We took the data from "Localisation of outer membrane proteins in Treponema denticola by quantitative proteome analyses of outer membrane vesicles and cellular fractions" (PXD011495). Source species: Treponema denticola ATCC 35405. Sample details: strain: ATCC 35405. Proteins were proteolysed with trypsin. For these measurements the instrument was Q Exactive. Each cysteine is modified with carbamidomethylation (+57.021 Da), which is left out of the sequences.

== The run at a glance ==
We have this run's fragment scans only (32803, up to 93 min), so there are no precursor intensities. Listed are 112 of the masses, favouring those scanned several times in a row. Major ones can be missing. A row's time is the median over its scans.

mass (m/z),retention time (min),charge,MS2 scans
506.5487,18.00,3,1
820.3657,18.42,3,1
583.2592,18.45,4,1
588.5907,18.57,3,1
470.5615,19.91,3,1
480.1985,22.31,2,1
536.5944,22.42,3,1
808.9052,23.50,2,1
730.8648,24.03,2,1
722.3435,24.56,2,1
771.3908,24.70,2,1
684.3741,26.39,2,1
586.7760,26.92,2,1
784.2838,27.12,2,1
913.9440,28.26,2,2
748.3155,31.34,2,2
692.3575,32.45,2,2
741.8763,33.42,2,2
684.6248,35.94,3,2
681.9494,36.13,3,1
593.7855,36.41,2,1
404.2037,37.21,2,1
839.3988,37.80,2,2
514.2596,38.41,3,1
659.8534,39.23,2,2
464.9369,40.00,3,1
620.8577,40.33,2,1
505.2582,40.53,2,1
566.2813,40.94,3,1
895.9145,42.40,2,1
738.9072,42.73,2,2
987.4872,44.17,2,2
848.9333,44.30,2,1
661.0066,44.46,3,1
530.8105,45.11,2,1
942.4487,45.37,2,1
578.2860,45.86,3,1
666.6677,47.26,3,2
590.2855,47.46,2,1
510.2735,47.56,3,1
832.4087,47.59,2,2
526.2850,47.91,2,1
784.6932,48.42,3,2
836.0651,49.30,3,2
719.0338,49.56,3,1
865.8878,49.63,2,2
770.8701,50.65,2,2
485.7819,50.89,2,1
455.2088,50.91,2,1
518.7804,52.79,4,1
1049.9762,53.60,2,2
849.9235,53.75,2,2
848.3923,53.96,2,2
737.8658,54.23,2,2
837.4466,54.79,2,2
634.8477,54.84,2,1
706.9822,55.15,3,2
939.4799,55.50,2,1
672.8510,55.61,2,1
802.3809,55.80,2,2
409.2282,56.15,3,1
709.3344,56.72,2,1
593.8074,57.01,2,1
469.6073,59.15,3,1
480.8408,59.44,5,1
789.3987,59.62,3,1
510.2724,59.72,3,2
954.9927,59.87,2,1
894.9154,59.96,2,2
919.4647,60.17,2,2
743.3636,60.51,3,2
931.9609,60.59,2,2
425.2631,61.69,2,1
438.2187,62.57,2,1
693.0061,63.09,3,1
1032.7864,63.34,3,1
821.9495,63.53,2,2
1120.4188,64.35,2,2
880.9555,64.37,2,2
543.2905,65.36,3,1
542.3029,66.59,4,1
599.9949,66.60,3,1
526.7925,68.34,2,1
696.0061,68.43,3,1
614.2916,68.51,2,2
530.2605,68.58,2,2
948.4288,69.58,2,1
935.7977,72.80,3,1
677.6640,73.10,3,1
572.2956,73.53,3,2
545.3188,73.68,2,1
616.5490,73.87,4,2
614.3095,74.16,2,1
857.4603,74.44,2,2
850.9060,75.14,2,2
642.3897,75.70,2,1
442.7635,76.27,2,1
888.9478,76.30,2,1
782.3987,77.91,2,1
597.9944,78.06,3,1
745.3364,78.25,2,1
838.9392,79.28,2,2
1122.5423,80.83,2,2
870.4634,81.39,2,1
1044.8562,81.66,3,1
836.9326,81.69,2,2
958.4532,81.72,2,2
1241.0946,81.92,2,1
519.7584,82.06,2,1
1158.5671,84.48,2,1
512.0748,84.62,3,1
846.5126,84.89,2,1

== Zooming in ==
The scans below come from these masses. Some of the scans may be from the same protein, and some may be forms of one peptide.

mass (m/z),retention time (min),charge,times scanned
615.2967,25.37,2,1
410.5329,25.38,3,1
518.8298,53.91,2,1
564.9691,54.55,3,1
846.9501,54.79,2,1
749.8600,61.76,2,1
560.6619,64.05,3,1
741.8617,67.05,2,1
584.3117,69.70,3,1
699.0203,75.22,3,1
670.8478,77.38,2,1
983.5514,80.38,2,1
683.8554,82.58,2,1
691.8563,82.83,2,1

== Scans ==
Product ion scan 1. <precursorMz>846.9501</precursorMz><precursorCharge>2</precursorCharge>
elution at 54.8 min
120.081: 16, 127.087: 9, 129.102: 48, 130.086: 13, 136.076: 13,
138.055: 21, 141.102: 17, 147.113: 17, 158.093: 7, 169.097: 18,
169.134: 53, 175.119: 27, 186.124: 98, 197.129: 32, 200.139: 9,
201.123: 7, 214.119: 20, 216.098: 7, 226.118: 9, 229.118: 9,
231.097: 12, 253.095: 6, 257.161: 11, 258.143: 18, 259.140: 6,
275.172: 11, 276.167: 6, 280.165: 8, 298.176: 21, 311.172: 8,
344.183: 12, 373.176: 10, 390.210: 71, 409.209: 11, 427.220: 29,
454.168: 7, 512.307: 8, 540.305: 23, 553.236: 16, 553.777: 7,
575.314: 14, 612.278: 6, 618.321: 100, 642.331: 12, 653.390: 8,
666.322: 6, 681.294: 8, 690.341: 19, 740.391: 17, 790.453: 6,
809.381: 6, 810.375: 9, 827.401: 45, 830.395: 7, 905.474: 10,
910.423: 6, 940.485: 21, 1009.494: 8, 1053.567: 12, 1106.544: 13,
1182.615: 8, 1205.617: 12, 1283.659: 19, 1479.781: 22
Marked peaks: 129.102 y1-H2O, 130.086 y1-NH3, 147.113 y1, 186.124 a2, 214.119 b2, 257.161 y2-H2O, 258.143 y2-NH3, 275.172 y2, 280.165 internal PVT-H2O, 298.176 internal PVT, 311.172 b3, 344.183 internal TEL, 427.220 internal PVTE, 454.168 internal HDSN, 540.305 internal PVTEL, 575.314 y5, 642.331 y11^2+, 653.390 internal PVTELI, 690.341 y6, 740.391 y13^2+, 810.375 y7-NH3, 827.401 y7, 940.485 y8, 1053.567 y9, 1182.615 y10, 1205.617 b11, 1283.659 y11, 1479.781 y13
Putative peptide: NVPVTELIHDSNVQK
Conf.: 99%
Not ruled out: nothing close
Source protein: AMP-binding enzyme family protein (TDE_1742, Q73LX0)

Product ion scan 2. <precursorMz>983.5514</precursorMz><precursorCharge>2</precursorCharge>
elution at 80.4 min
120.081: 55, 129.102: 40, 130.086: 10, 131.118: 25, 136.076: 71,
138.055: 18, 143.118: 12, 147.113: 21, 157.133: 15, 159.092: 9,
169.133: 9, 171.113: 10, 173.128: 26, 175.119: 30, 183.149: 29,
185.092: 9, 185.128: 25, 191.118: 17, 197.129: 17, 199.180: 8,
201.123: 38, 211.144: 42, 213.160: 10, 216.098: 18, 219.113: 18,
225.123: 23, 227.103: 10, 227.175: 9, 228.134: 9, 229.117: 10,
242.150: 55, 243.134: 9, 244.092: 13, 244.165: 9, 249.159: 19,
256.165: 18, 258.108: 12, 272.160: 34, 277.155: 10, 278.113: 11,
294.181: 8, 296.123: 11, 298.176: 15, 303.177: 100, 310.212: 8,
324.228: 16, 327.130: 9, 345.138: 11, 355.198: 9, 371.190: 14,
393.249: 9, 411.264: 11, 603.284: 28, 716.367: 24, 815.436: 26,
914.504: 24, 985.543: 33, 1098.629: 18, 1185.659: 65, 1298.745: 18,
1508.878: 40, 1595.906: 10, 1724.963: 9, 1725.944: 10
Marked peaks: 175.119 y1, 225.123 b2-NH3, 242.150 b2, 272.160 internal SLA, 298.176 internal SPL, 303.177 y2, 324.228 internal PLI, 327.130 internal QES-H2O, 345.138 internal QES, 371.190 b3, 603.284 y5, 716.367 y6, 815.436 y7, 914.504 y8, 985.543 y9, 1098.629 y10, 1185.659 y11, 1298.745 y12, 1508.878 y14, 1595.906 y15, 1724.963 y16
Putative peptide: LQESPLISLAVVLGQDQR
Conf.: 99%
Not ruled out: nothing close
Source protein: AMP-binding enzyme family protein (TDE_1742, Q73LX0)

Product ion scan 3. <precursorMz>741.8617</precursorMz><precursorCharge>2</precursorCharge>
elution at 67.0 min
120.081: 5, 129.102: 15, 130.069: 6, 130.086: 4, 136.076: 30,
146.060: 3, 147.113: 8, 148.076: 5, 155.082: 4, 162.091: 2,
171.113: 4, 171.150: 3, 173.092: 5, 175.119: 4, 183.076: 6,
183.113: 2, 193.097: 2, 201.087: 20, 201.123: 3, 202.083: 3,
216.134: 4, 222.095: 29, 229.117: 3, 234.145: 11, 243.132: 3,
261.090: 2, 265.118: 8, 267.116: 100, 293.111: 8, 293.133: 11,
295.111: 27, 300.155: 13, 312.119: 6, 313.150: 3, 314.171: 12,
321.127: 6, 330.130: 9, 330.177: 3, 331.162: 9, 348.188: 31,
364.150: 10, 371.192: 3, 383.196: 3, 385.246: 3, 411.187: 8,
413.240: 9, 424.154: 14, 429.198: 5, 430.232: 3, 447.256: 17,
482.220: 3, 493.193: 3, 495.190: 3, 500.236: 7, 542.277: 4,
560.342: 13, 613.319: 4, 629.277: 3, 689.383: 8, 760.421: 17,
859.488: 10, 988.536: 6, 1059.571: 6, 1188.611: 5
Marked peaks: 129.102 y1-H2O, 130.086 y1-NH3, 136.076 Y immonium, 147.113 y1, 171.113 internal VA, 173.092 internal EA-CO, 183.076 internal EA-H2O, 201.087 internal EA, 201.123 internal EV-CO, 202.083 internal NS, 216.134 y2-H2O, 229.117 internal EV, 234.145 y2, 243.132 internal EL, 265.118 internal YE-CO, 267.116 a2, 293.111 internal YE, 295.111 b2, 300.155 internal AEV, 312.119 internal EAE-H2O, 314.171 internal AEL, 330.130 internal EAE, 330.177 y3-H2O, 331.162 y3-NH3, 348.188 y3, 364.150 internal YEA, 371.192 internal AEVA, 413.240 internal VAEL, 424.154 b3, 429.198 internal EAEV, 430.232 y4-NH3, 447.256 y4, 493.193 internal YEAE, 495.190 b4, 560.342 y5, 689.383 y6, 760.421 y7, 859.488 y8, 988.536 y9, 1059.571 y10, 1188.611 y11
Putative peptide: MYEAEVAELVNSK
Conf.: 99%
Not ruled out: nothing close
Source protein: AMP-binding enzyme family protein (TDE_1742, Q73LX0)

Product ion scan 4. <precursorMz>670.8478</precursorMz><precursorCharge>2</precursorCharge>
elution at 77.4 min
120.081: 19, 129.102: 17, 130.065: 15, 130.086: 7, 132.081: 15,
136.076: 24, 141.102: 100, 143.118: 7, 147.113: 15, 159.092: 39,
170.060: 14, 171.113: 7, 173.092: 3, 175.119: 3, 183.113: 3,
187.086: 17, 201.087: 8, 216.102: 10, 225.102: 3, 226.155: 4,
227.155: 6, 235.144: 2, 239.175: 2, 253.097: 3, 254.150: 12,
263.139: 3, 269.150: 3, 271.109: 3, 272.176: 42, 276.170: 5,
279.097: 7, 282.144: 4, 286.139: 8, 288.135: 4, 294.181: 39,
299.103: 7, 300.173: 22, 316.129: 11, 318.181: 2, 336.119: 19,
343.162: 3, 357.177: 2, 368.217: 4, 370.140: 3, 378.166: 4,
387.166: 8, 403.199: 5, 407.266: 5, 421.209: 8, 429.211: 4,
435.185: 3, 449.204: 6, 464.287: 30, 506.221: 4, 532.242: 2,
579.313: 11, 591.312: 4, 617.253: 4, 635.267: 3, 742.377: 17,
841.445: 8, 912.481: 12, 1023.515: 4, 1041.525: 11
Marked peaks: 120.081 F immonium, 129.102 y1-H2O, 130.086 y1-NH3, 136.076 Y immonium, 143.118 internal AV-CO, 147.113 y1, 159.092 W immonium, 171.113 internal AV, 173.092 internal EA-CO, 201.087 internal EA, 235.144 internal VY-CO, 263.139 internal VY, 272.176 a2, 276.170 y2-H2O, 279.097 internal YD, 286.139 internal DGI, 288.135 internal WE-CO, 294.181 y2, 300.173 b2, 316.129 internal WE, 318.181 internal GIF, 336.119 internal YDG, 378.166 internal VYD, 387.166 internal WEA, 407.266 y3, 429.211 b3, 435.185 internal VYDG, 449.204 internal AVYD, 464.287 y4, 579.313 y5, 742.377 y6, 841.445 y7, 912.481 y8, 1023.515 y9-H2O, 1041.525 y9
Putative peptide: IWEAVYDGIFK
Conf.: 99%
Not ruled out: nothing close
Source protein: AMP-binding enzyme family protein (TDE_1742, Q73LX0)

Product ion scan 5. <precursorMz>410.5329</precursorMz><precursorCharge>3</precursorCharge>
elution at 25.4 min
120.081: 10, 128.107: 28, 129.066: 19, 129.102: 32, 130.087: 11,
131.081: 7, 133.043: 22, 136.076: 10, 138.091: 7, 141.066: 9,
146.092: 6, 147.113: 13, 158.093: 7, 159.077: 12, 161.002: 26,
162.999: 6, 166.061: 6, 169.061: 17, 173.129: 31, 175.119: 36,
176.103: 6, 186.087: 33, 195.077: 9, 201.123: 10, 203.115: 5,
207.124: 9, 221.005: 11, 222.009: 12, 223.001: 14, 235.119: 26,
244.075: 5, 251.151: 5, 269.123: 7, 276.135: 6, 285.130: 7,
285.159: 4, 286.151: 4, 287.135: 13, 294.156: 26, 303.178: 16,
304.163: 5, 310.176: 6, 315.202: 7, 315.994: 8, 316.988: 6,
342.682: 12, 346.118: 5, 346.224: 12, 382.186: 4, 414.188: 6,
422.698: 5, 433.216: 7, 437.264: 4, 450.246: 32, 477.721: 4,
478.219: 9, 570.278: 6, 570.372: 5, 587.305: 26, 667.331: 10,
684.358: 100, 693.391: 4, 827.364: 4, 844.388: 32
Marked peaks: 120.081 F immonium, 131.081 internal TG-CO, 133.043 C(cam) immonium, 141.066 internal TG-H2O, 158.093 y1-NH3, 159.077 internal TG, 173.129 a2, 175.119 y1, 186.087 internal GQ, 201.123 b2, 207.124 internal PH-CO, 235.119 internal PH, 269.123 internal TGQ-H2O, 276.135 internal FQ, 286.151 y2-NH3, 287.135 internal TGQ, 294.156 y4^2+, 303.178 y2, 342.682 y5^2+, 346.118 internal GQC, 382.186 internal PHF, 414.188 y6-NH3^2+, 422.698 y6^2+, 433.216 y3-NH3, 450.246 y3, 478.219 y7-NH3^2+, 570.278 y4-NH3, 587.305 y4, 667.331 y5-NH3, 684.358 y5, 827.364 y6-NH3, 844.388 y6
Putative peptide: VTGQCPHFQR
Conf.: 99%
Not ruled out: nothing close
Source protein: AMP-binding enzyme family protein (TDE_1742, Q73LX0)

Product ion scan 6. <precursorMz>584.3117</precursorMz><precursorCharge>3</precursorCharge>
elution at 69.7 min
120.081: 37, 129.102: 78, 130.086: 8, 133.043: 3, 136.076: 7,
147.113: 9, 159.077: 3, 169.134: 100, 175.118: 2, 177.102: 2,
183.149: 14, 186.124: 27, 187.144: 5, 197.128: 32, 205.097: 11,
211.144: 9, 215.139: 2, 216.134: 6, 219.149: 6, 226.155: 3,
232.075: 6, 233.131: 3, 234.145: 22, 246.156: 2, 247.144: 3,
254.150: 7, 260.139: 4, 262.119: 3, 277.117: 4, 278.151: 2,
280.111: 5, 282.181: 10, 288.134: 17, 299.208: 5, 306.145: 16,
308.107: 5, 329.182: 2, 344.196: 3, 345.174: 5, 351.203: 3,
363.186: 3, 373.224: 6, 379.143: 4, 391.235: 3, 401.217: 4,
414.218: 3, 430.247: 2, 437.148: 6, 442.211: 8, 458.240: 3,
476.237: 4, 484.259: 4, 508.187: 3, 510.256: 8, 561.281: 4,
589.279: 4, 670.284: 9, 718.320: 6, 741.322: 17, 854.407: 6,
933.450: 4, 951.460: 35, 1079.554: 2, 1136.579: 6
Marked peaks: 120.081 F immonium, 129.102 y1-H2O, 130.086 y1-NH3, 133.043 C(cam) immonium, 147.113 y1, 159.077 internal GT, 169.134 a2, 177.102 internal FG-CO, 183.149 internal PL-CO, 186.124 internal GK, 187.144 internal TL-CO, 197.128 b2, 205.097 internal FG, 211.144 internal PL, 215.139 internal TL, 216.134 y2-H2O, 219.149 internal VF-CO, 226.155 internal KP, 232.075 internal AC, 234.145 y2, 247.144 internal VF, 277.117 internal FE, 280.111 internal CF-CO, 282.181 internal PLA, 288.134 internal FGT-H2O, 299.208 internal LGK, 306.145 internal FGT, 308.107 internal CF, 329.182 internal GTLG, 344.196 b3, 345.174 y3-H2O, 363.186 y3, 373.224 a4, 379.143 internal ACF, 401.217 b4, 437.148 internal CFE, 442.211 internal PLAC, 476.237 y8^2+, 484.259 b5-H2O, 508.187 internal ACFE, 510.256 y4, 589.279 internal PLACF, 670.284 y5, 718.320 internal PLACFE, 741.322 y6, 854.407 y7, 933.450 y8-H2O, 951.460 y8, 1079.554 y9, 1136.579 y10
Putative peptide: PVFGTLGKPLACFESK
Conf.: 99%
Not ruled out: nothing close
Source protein: AMP-binding enzyme family protein (TDE_1742, Q73LX0)

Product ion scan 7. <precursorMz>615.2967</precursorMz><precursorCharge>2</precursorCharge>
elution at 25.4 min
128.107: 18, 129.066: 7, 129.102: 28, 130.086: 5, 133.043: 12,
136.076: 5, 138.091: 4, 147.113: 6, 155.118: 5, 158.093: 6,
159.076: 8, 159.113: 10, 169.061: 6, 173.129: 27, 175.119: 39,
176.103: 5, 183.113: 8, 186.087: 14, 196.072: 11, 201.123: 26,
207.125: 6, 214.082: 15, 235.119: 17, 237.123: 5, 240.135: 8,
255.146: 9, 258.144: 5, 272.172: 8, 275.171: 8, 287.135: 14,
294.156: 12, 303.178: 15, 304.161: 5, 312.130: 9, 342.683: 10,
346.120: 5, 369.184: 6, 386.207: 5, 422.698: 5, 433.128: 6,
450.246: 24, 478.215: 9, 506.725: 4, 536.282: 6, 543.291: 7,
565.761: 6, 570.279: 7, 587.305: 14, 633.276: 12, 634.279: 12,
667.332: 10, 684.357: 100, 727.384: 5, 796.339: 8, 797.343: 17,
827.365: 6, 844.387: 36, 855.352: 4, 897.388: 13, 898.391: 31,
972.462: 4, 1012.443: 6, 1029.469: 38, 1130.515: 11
The same neutral mass as scan 5, in a different charge state and at about the same time. Recurring here: that scan's y1, y2, y3, y4, y5, y5^2+, y6 and y6^2+.
Marked peaks: 133.043 C(cam) immonium, 158.093 y1-NH3, 159.076 internal TG, 173.129 a2, 175.119 y1, 183.113 b2-H2O, 186.087 internal GQ, 201.123 b2, 207.125 internal PH-CO, 235.119 internal PH, 240.135 b3-H2O, 258.144 b3, 287.135 internal TGQ, 303.178 y2, 342.683 y5^2+, 346.120 internal GQC, 386.207 b4, 422.698 y6^2+, 450.246 y3, 478.215 y7-NH3^2+, 506.725 y8-NH3^2+, 565.761 y9^2+, 570.279 y4-NH3, 587.305 y4, 667.332 y5-NH3, 684.357 y5, 827.365 y6-NH3, 844.387 y6, 1012.443 y8-NH3, 1029.469 y8, 1130.515 y9
Putative peptide: VTGQCPHFQR
Conf.: 99%
Not ruled out: nothing close
Source protein: AMP-binding enzyme family protein (TDE_1742, Q73LX0)

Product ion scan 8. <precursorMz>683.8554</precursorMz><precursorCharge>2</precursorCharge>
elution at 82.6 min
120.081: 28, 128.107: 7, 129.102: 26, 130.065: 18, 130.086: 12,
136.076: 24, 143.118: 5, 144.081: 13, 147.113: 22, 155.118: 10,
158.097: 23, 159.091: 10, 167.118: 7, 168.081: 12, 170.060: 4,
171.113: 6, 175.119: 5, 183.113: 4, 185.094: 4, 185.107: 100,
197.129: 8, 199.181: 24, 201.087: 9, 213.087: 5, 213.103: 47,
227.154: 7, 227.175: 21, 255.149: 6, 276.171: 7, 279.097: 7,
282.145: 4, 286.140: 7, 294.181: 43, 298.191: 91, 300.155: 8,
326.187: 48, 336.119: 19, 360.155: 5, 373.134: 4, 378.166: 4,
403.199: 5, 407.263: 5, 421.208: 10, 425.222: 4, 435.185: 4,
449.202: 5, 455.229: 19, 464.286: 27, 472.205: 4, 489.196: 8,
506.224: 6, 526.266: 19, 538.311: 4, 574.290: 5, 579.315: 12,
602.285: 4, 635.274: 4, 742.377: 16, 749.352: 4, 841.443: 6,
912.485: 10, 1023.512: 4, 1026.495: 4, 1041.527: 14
Against scan 4, this peptide measures about 26.02 Da heavier. Recurring here: scan 4's y2, y3, y4, y5, y6, y7, y8 and y9. Shifted by that mass: scan 4's b2 to 326.187, b3 to 455.229.
Marked peaks: 120.081 F immonium, 129.102 y1-H2O, 130.086 y1-NH3, 136.076 Y immonium, 143.118 internal AV-CO, 147.113 y1, 159.091 W immonium, 171.113 internal AV, 201.087 internal EA, 276.171 y2-H2O, 279.097 internal YD, 282.145 internal EAV-H2O, 286.140 internal DGI, 294.181 y2, 298.191 a2, 300.155 internal EAV, 326.187 b2, 336.119 internal YDG, 378.166 internal VYD, 407.263 y3, 435.185 internal VYDG, 449.202 internal AVYD, 455.229 b3, 464.286 y4, 526.266 b4, 579.315 y5, 742.377 y6, 841.443 y7, 912.485 y8, 1023.512 y9-H2O, 1041.527 y9
Putative peptide: [Delta:H(2)C(2)]-IWEAVYDGIFK
Conf.: 85%
Not ruled out: nothing close
Source protein: AMP-binding enzyme family protein (TDE_1742, Q73LX0)

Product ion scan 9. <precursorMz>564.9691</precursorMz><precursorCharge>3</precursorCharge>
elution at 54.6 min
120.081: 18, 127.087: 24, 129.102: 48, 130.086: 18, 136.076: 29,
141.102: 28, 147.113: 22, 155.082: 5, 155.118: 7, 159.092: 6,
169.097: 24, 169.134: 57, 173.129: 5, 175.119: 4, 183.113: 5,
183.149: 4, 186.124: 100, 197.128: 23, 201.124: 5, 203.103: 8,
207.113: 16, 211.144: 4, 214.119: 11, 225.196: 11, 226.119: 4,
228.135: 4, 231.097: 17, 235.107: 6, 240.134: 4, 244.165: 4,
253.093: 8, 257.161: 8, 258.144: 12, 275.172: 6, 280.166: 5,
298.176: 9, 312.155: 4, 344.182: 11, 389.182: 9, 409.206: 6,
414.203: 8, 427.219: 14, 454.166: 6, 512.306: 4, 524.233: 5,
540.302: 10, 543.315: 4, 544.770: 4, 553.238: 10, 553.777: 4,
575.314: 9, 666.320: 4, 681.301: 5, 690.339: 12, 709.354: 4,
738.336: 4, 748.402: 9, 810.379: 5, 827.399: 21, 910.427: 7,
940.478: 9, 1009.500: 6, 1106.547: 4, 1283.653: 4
The same neutral mass as scan 1, in a different charge state and at about the same time. The peaks in common include that scan's b2, y1, y2, y5, y6, y7, y8 and y11.
Marked peaks: 129.102 y1-H2O, 130.086 y1-NH3, 147.113 y1, 186.124 a2, 214.119 b2, 257.161 y2-H2O, 258.144 y2-NH3, 275.172 y2, 280.166 internal PVT-H2O, 298.176 internal PVT, 344.182 internal TEL, 414.203 y7^2+, 427.219 internal PVTE, 454.166 internal HDSN, 540.302 internal PVTEL, 575.314 y5, 690.339 y6, 810.379 y7-NH3, 827.399 y7, 940.478 y8, 1283.653 y11
Putative peptide: NVPVTELIHDSNVQK
Conf.: 99%
Not ruled out: nothing close
Source protein: AMP-binding enzyme family protein (TDE_1742, Q73LX0)

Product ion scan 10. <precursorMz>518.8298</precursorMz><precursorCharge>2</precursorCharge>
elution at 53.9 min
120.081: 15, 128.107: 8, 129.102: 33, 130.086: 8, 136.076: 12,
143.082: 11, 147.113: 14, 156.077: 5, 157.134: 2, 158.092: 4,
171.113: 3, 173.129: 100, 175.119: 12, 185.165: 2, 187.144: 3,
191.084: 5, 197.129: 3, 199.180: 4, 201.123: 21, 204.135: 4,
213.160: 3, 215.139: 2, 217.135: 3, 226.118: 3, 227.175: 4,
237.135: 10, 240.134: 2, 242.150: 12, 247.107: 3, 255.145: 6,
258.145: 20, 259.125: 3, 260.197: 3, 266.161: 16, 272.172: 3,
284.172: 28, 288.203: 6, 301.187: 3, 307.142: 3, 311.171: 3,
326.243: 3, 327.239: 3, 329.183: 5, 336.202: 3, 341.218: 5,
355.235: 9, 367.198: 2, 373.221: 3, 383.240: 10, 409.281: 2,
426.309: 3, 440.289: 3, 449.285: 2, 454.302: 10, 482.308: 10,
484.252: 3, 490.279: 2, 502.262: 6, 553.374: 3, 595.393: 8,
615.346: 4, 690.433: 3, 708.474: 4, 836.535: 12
Marked peaks: 129.102 y1-H2O, 130.086 y1-NH3, 147.113 y1, 171.113 internal LG, 173.129 a2, 185.165 internal IV-CO, 199.180 internal LI-CO, 201.123 b2, 213.160 internal IV, 227.175 internal LI, 237.135 internal VH, 240.134 b3-H2O, 242.150 internal LGA, 258.145 b3, 266.161 y2-H2O, 284.172 y2, 301.187 a4, 311.171 b4-H2O, 326.243 internal LIV, 329.183 b4, 336.202 internal VVH, 355.235 internal LGAL, 383.240 y3, 449.285 internal IVVH, 482.308 y4, 595.393 y5, 708.474 y6, 836.535 y8
Putative peptide: SLGALIVVHK
Conf.: 99%
Not ruled out: nothing close
Source protein: AMP-binding enzyme family protein (TDE_1742, Q73LX0)

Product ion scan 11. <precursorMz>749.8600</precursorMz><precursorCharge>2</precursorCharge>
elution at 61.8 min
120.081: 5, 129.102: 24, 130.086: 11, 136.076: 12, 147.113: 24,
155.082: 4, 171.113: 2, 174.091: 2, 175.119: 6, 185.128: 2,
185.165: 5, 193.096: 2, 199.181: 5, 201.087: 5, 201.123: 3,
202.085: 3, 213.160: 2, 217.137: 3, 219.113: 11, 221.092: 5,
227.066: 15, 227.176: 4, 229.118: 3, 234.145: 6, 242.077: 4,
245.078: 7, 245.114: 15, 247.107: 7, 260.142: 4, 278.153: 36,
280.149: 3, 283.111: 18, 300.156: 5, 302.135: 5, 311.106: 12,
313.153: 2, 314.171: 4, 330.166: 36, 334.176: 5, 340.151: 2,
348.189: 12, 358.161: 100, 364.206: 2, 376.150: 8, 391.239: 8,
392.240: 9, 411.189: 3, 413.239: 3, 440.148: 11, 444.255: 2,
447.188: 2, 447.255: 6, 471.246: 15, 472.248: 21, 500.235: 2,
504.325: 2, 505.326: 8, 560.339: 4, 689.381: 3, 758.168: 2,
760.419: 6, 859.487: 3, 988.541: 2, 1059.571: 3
Compared with scan 3, this peptide measures about 16.00 Da heavier. Recurring here: that scan's y2, y3, y4, y5, y6, y7, y8 and y10. Shifted by that mass: that scan's b2 to 311.106, b3 to 440.148.
Marked peaks: 129.102 y1-H2O, 130.086 y1-NH3, 136.076 Y immonium, 147.113 y1, 234.145 y2, 247.107 b2-CH4SO, 283.111 a2, 300.156 internal AEV, 311.106 b2, 314.171 internal AEL, 348.189 y3, 376.150 b3-CH4SO, 413.239 internal VAEL, 440.148 b3, 447.188 b4-CH4SO, 447.255 y4, 560.339 y5, 689.381 y6, 760.419 y7, 859.487 y8, 1059.571 y10
Putative peptide: M[Oxidation]YEAEVAELVNSK
Conf.: 99%
Not ruled out: nothing close
Source protein: AMP-binding enzyme family protein (TDE_1742, Q73LX0)

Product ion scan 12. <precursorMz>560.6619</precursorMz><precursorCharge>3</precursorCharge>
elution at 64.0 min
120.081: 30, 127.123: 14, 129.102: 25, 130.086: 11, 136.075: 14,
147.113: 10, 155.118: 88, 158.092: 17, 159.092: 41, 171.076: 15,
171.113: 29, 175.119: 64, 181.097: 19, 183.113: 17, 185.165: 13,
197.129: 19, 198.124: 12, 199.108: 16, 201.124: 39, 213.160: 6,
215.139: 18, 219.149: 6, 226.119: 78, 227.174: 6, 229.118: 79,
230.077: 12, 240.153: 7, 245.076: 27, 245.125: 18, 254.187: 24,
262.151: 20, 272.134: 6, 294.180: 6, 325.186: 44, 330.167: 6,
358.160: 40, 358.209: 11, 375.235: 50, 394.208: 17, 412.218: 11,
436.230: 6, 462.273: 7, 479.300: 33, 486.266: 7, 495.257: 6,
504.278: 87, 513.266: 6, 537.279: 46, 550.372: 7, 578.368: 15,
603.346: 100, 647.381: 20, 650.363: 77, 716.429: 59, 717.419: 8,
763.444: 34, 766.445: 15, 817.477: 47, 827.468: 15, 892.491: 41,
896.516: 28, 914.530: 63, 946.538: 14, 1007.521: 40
Marked peaks: no assignments
Putative peptide: none found

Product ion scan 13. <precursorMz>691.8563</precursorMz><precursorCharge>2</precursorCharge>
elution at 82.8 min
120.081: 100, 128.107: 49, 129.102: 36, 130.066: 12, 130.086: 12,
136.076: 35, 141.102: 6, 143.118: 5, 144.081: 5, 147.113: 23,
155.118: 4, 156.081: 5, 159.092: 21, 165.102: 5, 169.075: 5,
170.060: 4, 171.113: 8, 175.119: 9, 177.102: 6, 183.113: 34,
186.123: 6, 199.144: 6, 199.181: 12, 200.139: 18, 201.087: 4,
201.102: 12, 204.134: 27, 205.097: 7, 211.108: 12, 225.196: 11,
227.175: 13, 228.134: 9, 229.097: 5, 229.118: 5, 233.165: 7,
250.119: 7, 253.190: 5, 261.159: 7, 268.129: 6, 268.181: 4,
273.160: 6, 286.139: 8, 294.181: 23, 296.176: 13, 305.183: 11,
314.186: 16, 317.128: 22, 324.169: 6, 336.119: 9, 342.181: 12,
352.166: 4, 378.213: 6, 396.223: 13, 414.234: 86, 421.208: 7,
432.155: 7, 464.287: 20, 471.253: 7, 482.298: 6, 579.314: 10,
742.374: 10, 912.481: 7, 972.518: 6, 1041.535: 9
Against scan 4, the neutral mass is about 42.02 Da heavier. Recurring here: scan 4's y1, y2, y4, y5, y6 and y8. Moved by the same mass: that scan's b2 to 342.181.
Marked peaks: 120.081 F immonium, 128.107 a1, 129.102 y1-H2O, 130.086 y1-NH3, 136.076 Y immonium, 147.113 y1, 159.092 W immonium, 286.139 internal DGI, 294.181 y2, 314.186 a2, 324.169 b2-H2O, 336.119 internal YDG, 342.181 b2, 464.287 y4, 579.314 y5, 742.374 y6, 912.481 y8
Putative peptide: [Acetyl]-IWEAVYDGIFK
Conf.: 85%
Not ruled out: nothing close
Source protein: AMP-binding enzyme family protein (TDE_1742, Q73LX0)

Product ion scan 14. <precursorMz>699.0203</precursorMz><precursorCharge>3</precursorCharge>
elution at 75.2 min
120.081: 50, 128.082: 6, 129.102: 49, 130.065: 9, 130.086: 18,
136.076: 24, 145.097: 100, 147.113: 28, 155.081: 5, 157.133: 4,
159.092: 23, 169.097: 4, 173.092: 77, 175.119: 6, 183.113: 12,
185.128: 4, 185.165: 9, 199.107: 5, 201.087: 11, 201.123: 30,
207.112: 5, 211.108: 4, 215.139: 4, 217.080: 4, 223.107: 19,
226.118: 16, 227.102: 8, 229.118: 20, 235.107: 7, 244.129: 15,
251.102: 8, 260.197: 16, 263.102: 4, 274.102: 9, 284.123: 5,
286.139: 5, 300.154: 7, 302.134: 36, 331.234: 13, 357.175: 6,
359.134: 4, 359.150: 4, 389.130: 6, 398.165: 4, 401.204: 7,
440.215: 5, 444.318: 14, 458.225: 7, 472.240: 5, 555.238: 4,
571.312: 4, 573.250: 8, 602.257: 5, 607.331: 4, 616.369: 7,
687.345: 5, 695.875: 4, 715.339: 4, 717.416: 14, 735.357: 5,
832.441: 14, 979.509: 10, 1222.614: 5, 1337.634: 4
Marked peaks: 120.081 F immonium, 129.102 y1-H2O, 130.086 y1-NH3, 145.097 a2, 147.113 y1, 155.081 b2-H2O, 157.133 internal LA-CO, 159.092 W immonium, 173.092 b2, 185.128 internal LA, 201.087 internal AE, 201.123 internal EV-CO, 211.108 internal EV-H2O, 217.080 internal DT, 229.118 internal EV, 235.107 internal FD-CO, 244.129 internal DK, 260.197 y2, 263.102 internal FD, 274.102 internal DTG, 284.123 b3-H2O, 286.139 internal GDL, 300.154 internal AEV, 302.134 b3, 331.234 y3, 357.175 internal GDLA, 359.134 internal DGW, 389.130 internal DTGD, 401.204 b4, 444.318 y4, 472.240 internal IDKD, 616.369 y6, 717.416 y7, 832.441 y8, 979.509 y9, 1222.614 y11, 1337.634 y12
Putative peptide: TAEVIDKDGWFDTGDLAIK with an M+1 precursor
Conf.: 99%
Not ruled out: nothing close
Source protein: AMP-binding enzyme family protein (TDE_1742, Q73LX0)

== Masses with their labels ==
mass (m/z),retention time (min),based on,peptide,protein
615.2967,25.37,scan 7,VTGQCPHFQR,AMP-binding enzyme family protein (Q73LX0)
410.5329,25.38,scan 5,VTGQCPHFQR,AMP-binding enzyme family protein (Q73LX0)
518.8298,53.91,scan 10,SLGALIVVHK,AMP-binding enzyme family protein (Q73LX0)
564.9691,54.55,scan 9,NVPVTELIHDSNVQK,AMP-binding enzyme family protein (Q73LX0)
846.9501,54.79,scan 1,NVPVTELIHDSNVQK,AMP-binding enzyme family protein (Q73LX0)
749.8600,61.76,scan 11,M[Oxidation]YEAEVAELVNSK,AMP-binding enzyme family protein (Q73LX0)
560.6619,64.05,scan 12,not assigned,-
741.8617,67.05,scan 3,MYEAEVAELVNSK,AMP-binding enzyme family protein (Q73LX0)
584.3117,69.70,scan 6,PVFGTLGKPLACFESK,AMP-binding enzyme family protein (Q73LX0)
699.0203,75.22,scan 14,TAEVIDKDGWFDTGDLAIK with an M+1 precursor,AMP-binding enzyme family protein (Q73LX0)
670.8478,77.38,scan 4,IWEAVYDGIFK,AMP-binding enzyme family protein (Q73LX0)
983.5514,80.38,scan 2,LQESPLISLAVVLGQDQR,AMP-binding enzyme family protein (Q73LX0)
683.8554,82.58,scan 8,[Delta:H(2)C(2)]-IWEAVYDGIFK,AMP-binding enzyme family protein (Q73LX0)
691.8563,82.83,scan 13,[Acetyl]-IWEAVYDGIFK,AMP-binding enzyme family protein (Q73LX0)

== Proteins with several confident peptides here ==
- Scans 1, 2, 3, 4, 5, 6, 7, 8, 9, 10, 11, 13 and 14: 8 peptides of AMP-binding enzyme family protein (TDE_1742, Q73LX0). These scans cover residues 288-298, 328-337, 423-438, 473-491, 524-551 and 565-592 of its 641 residues.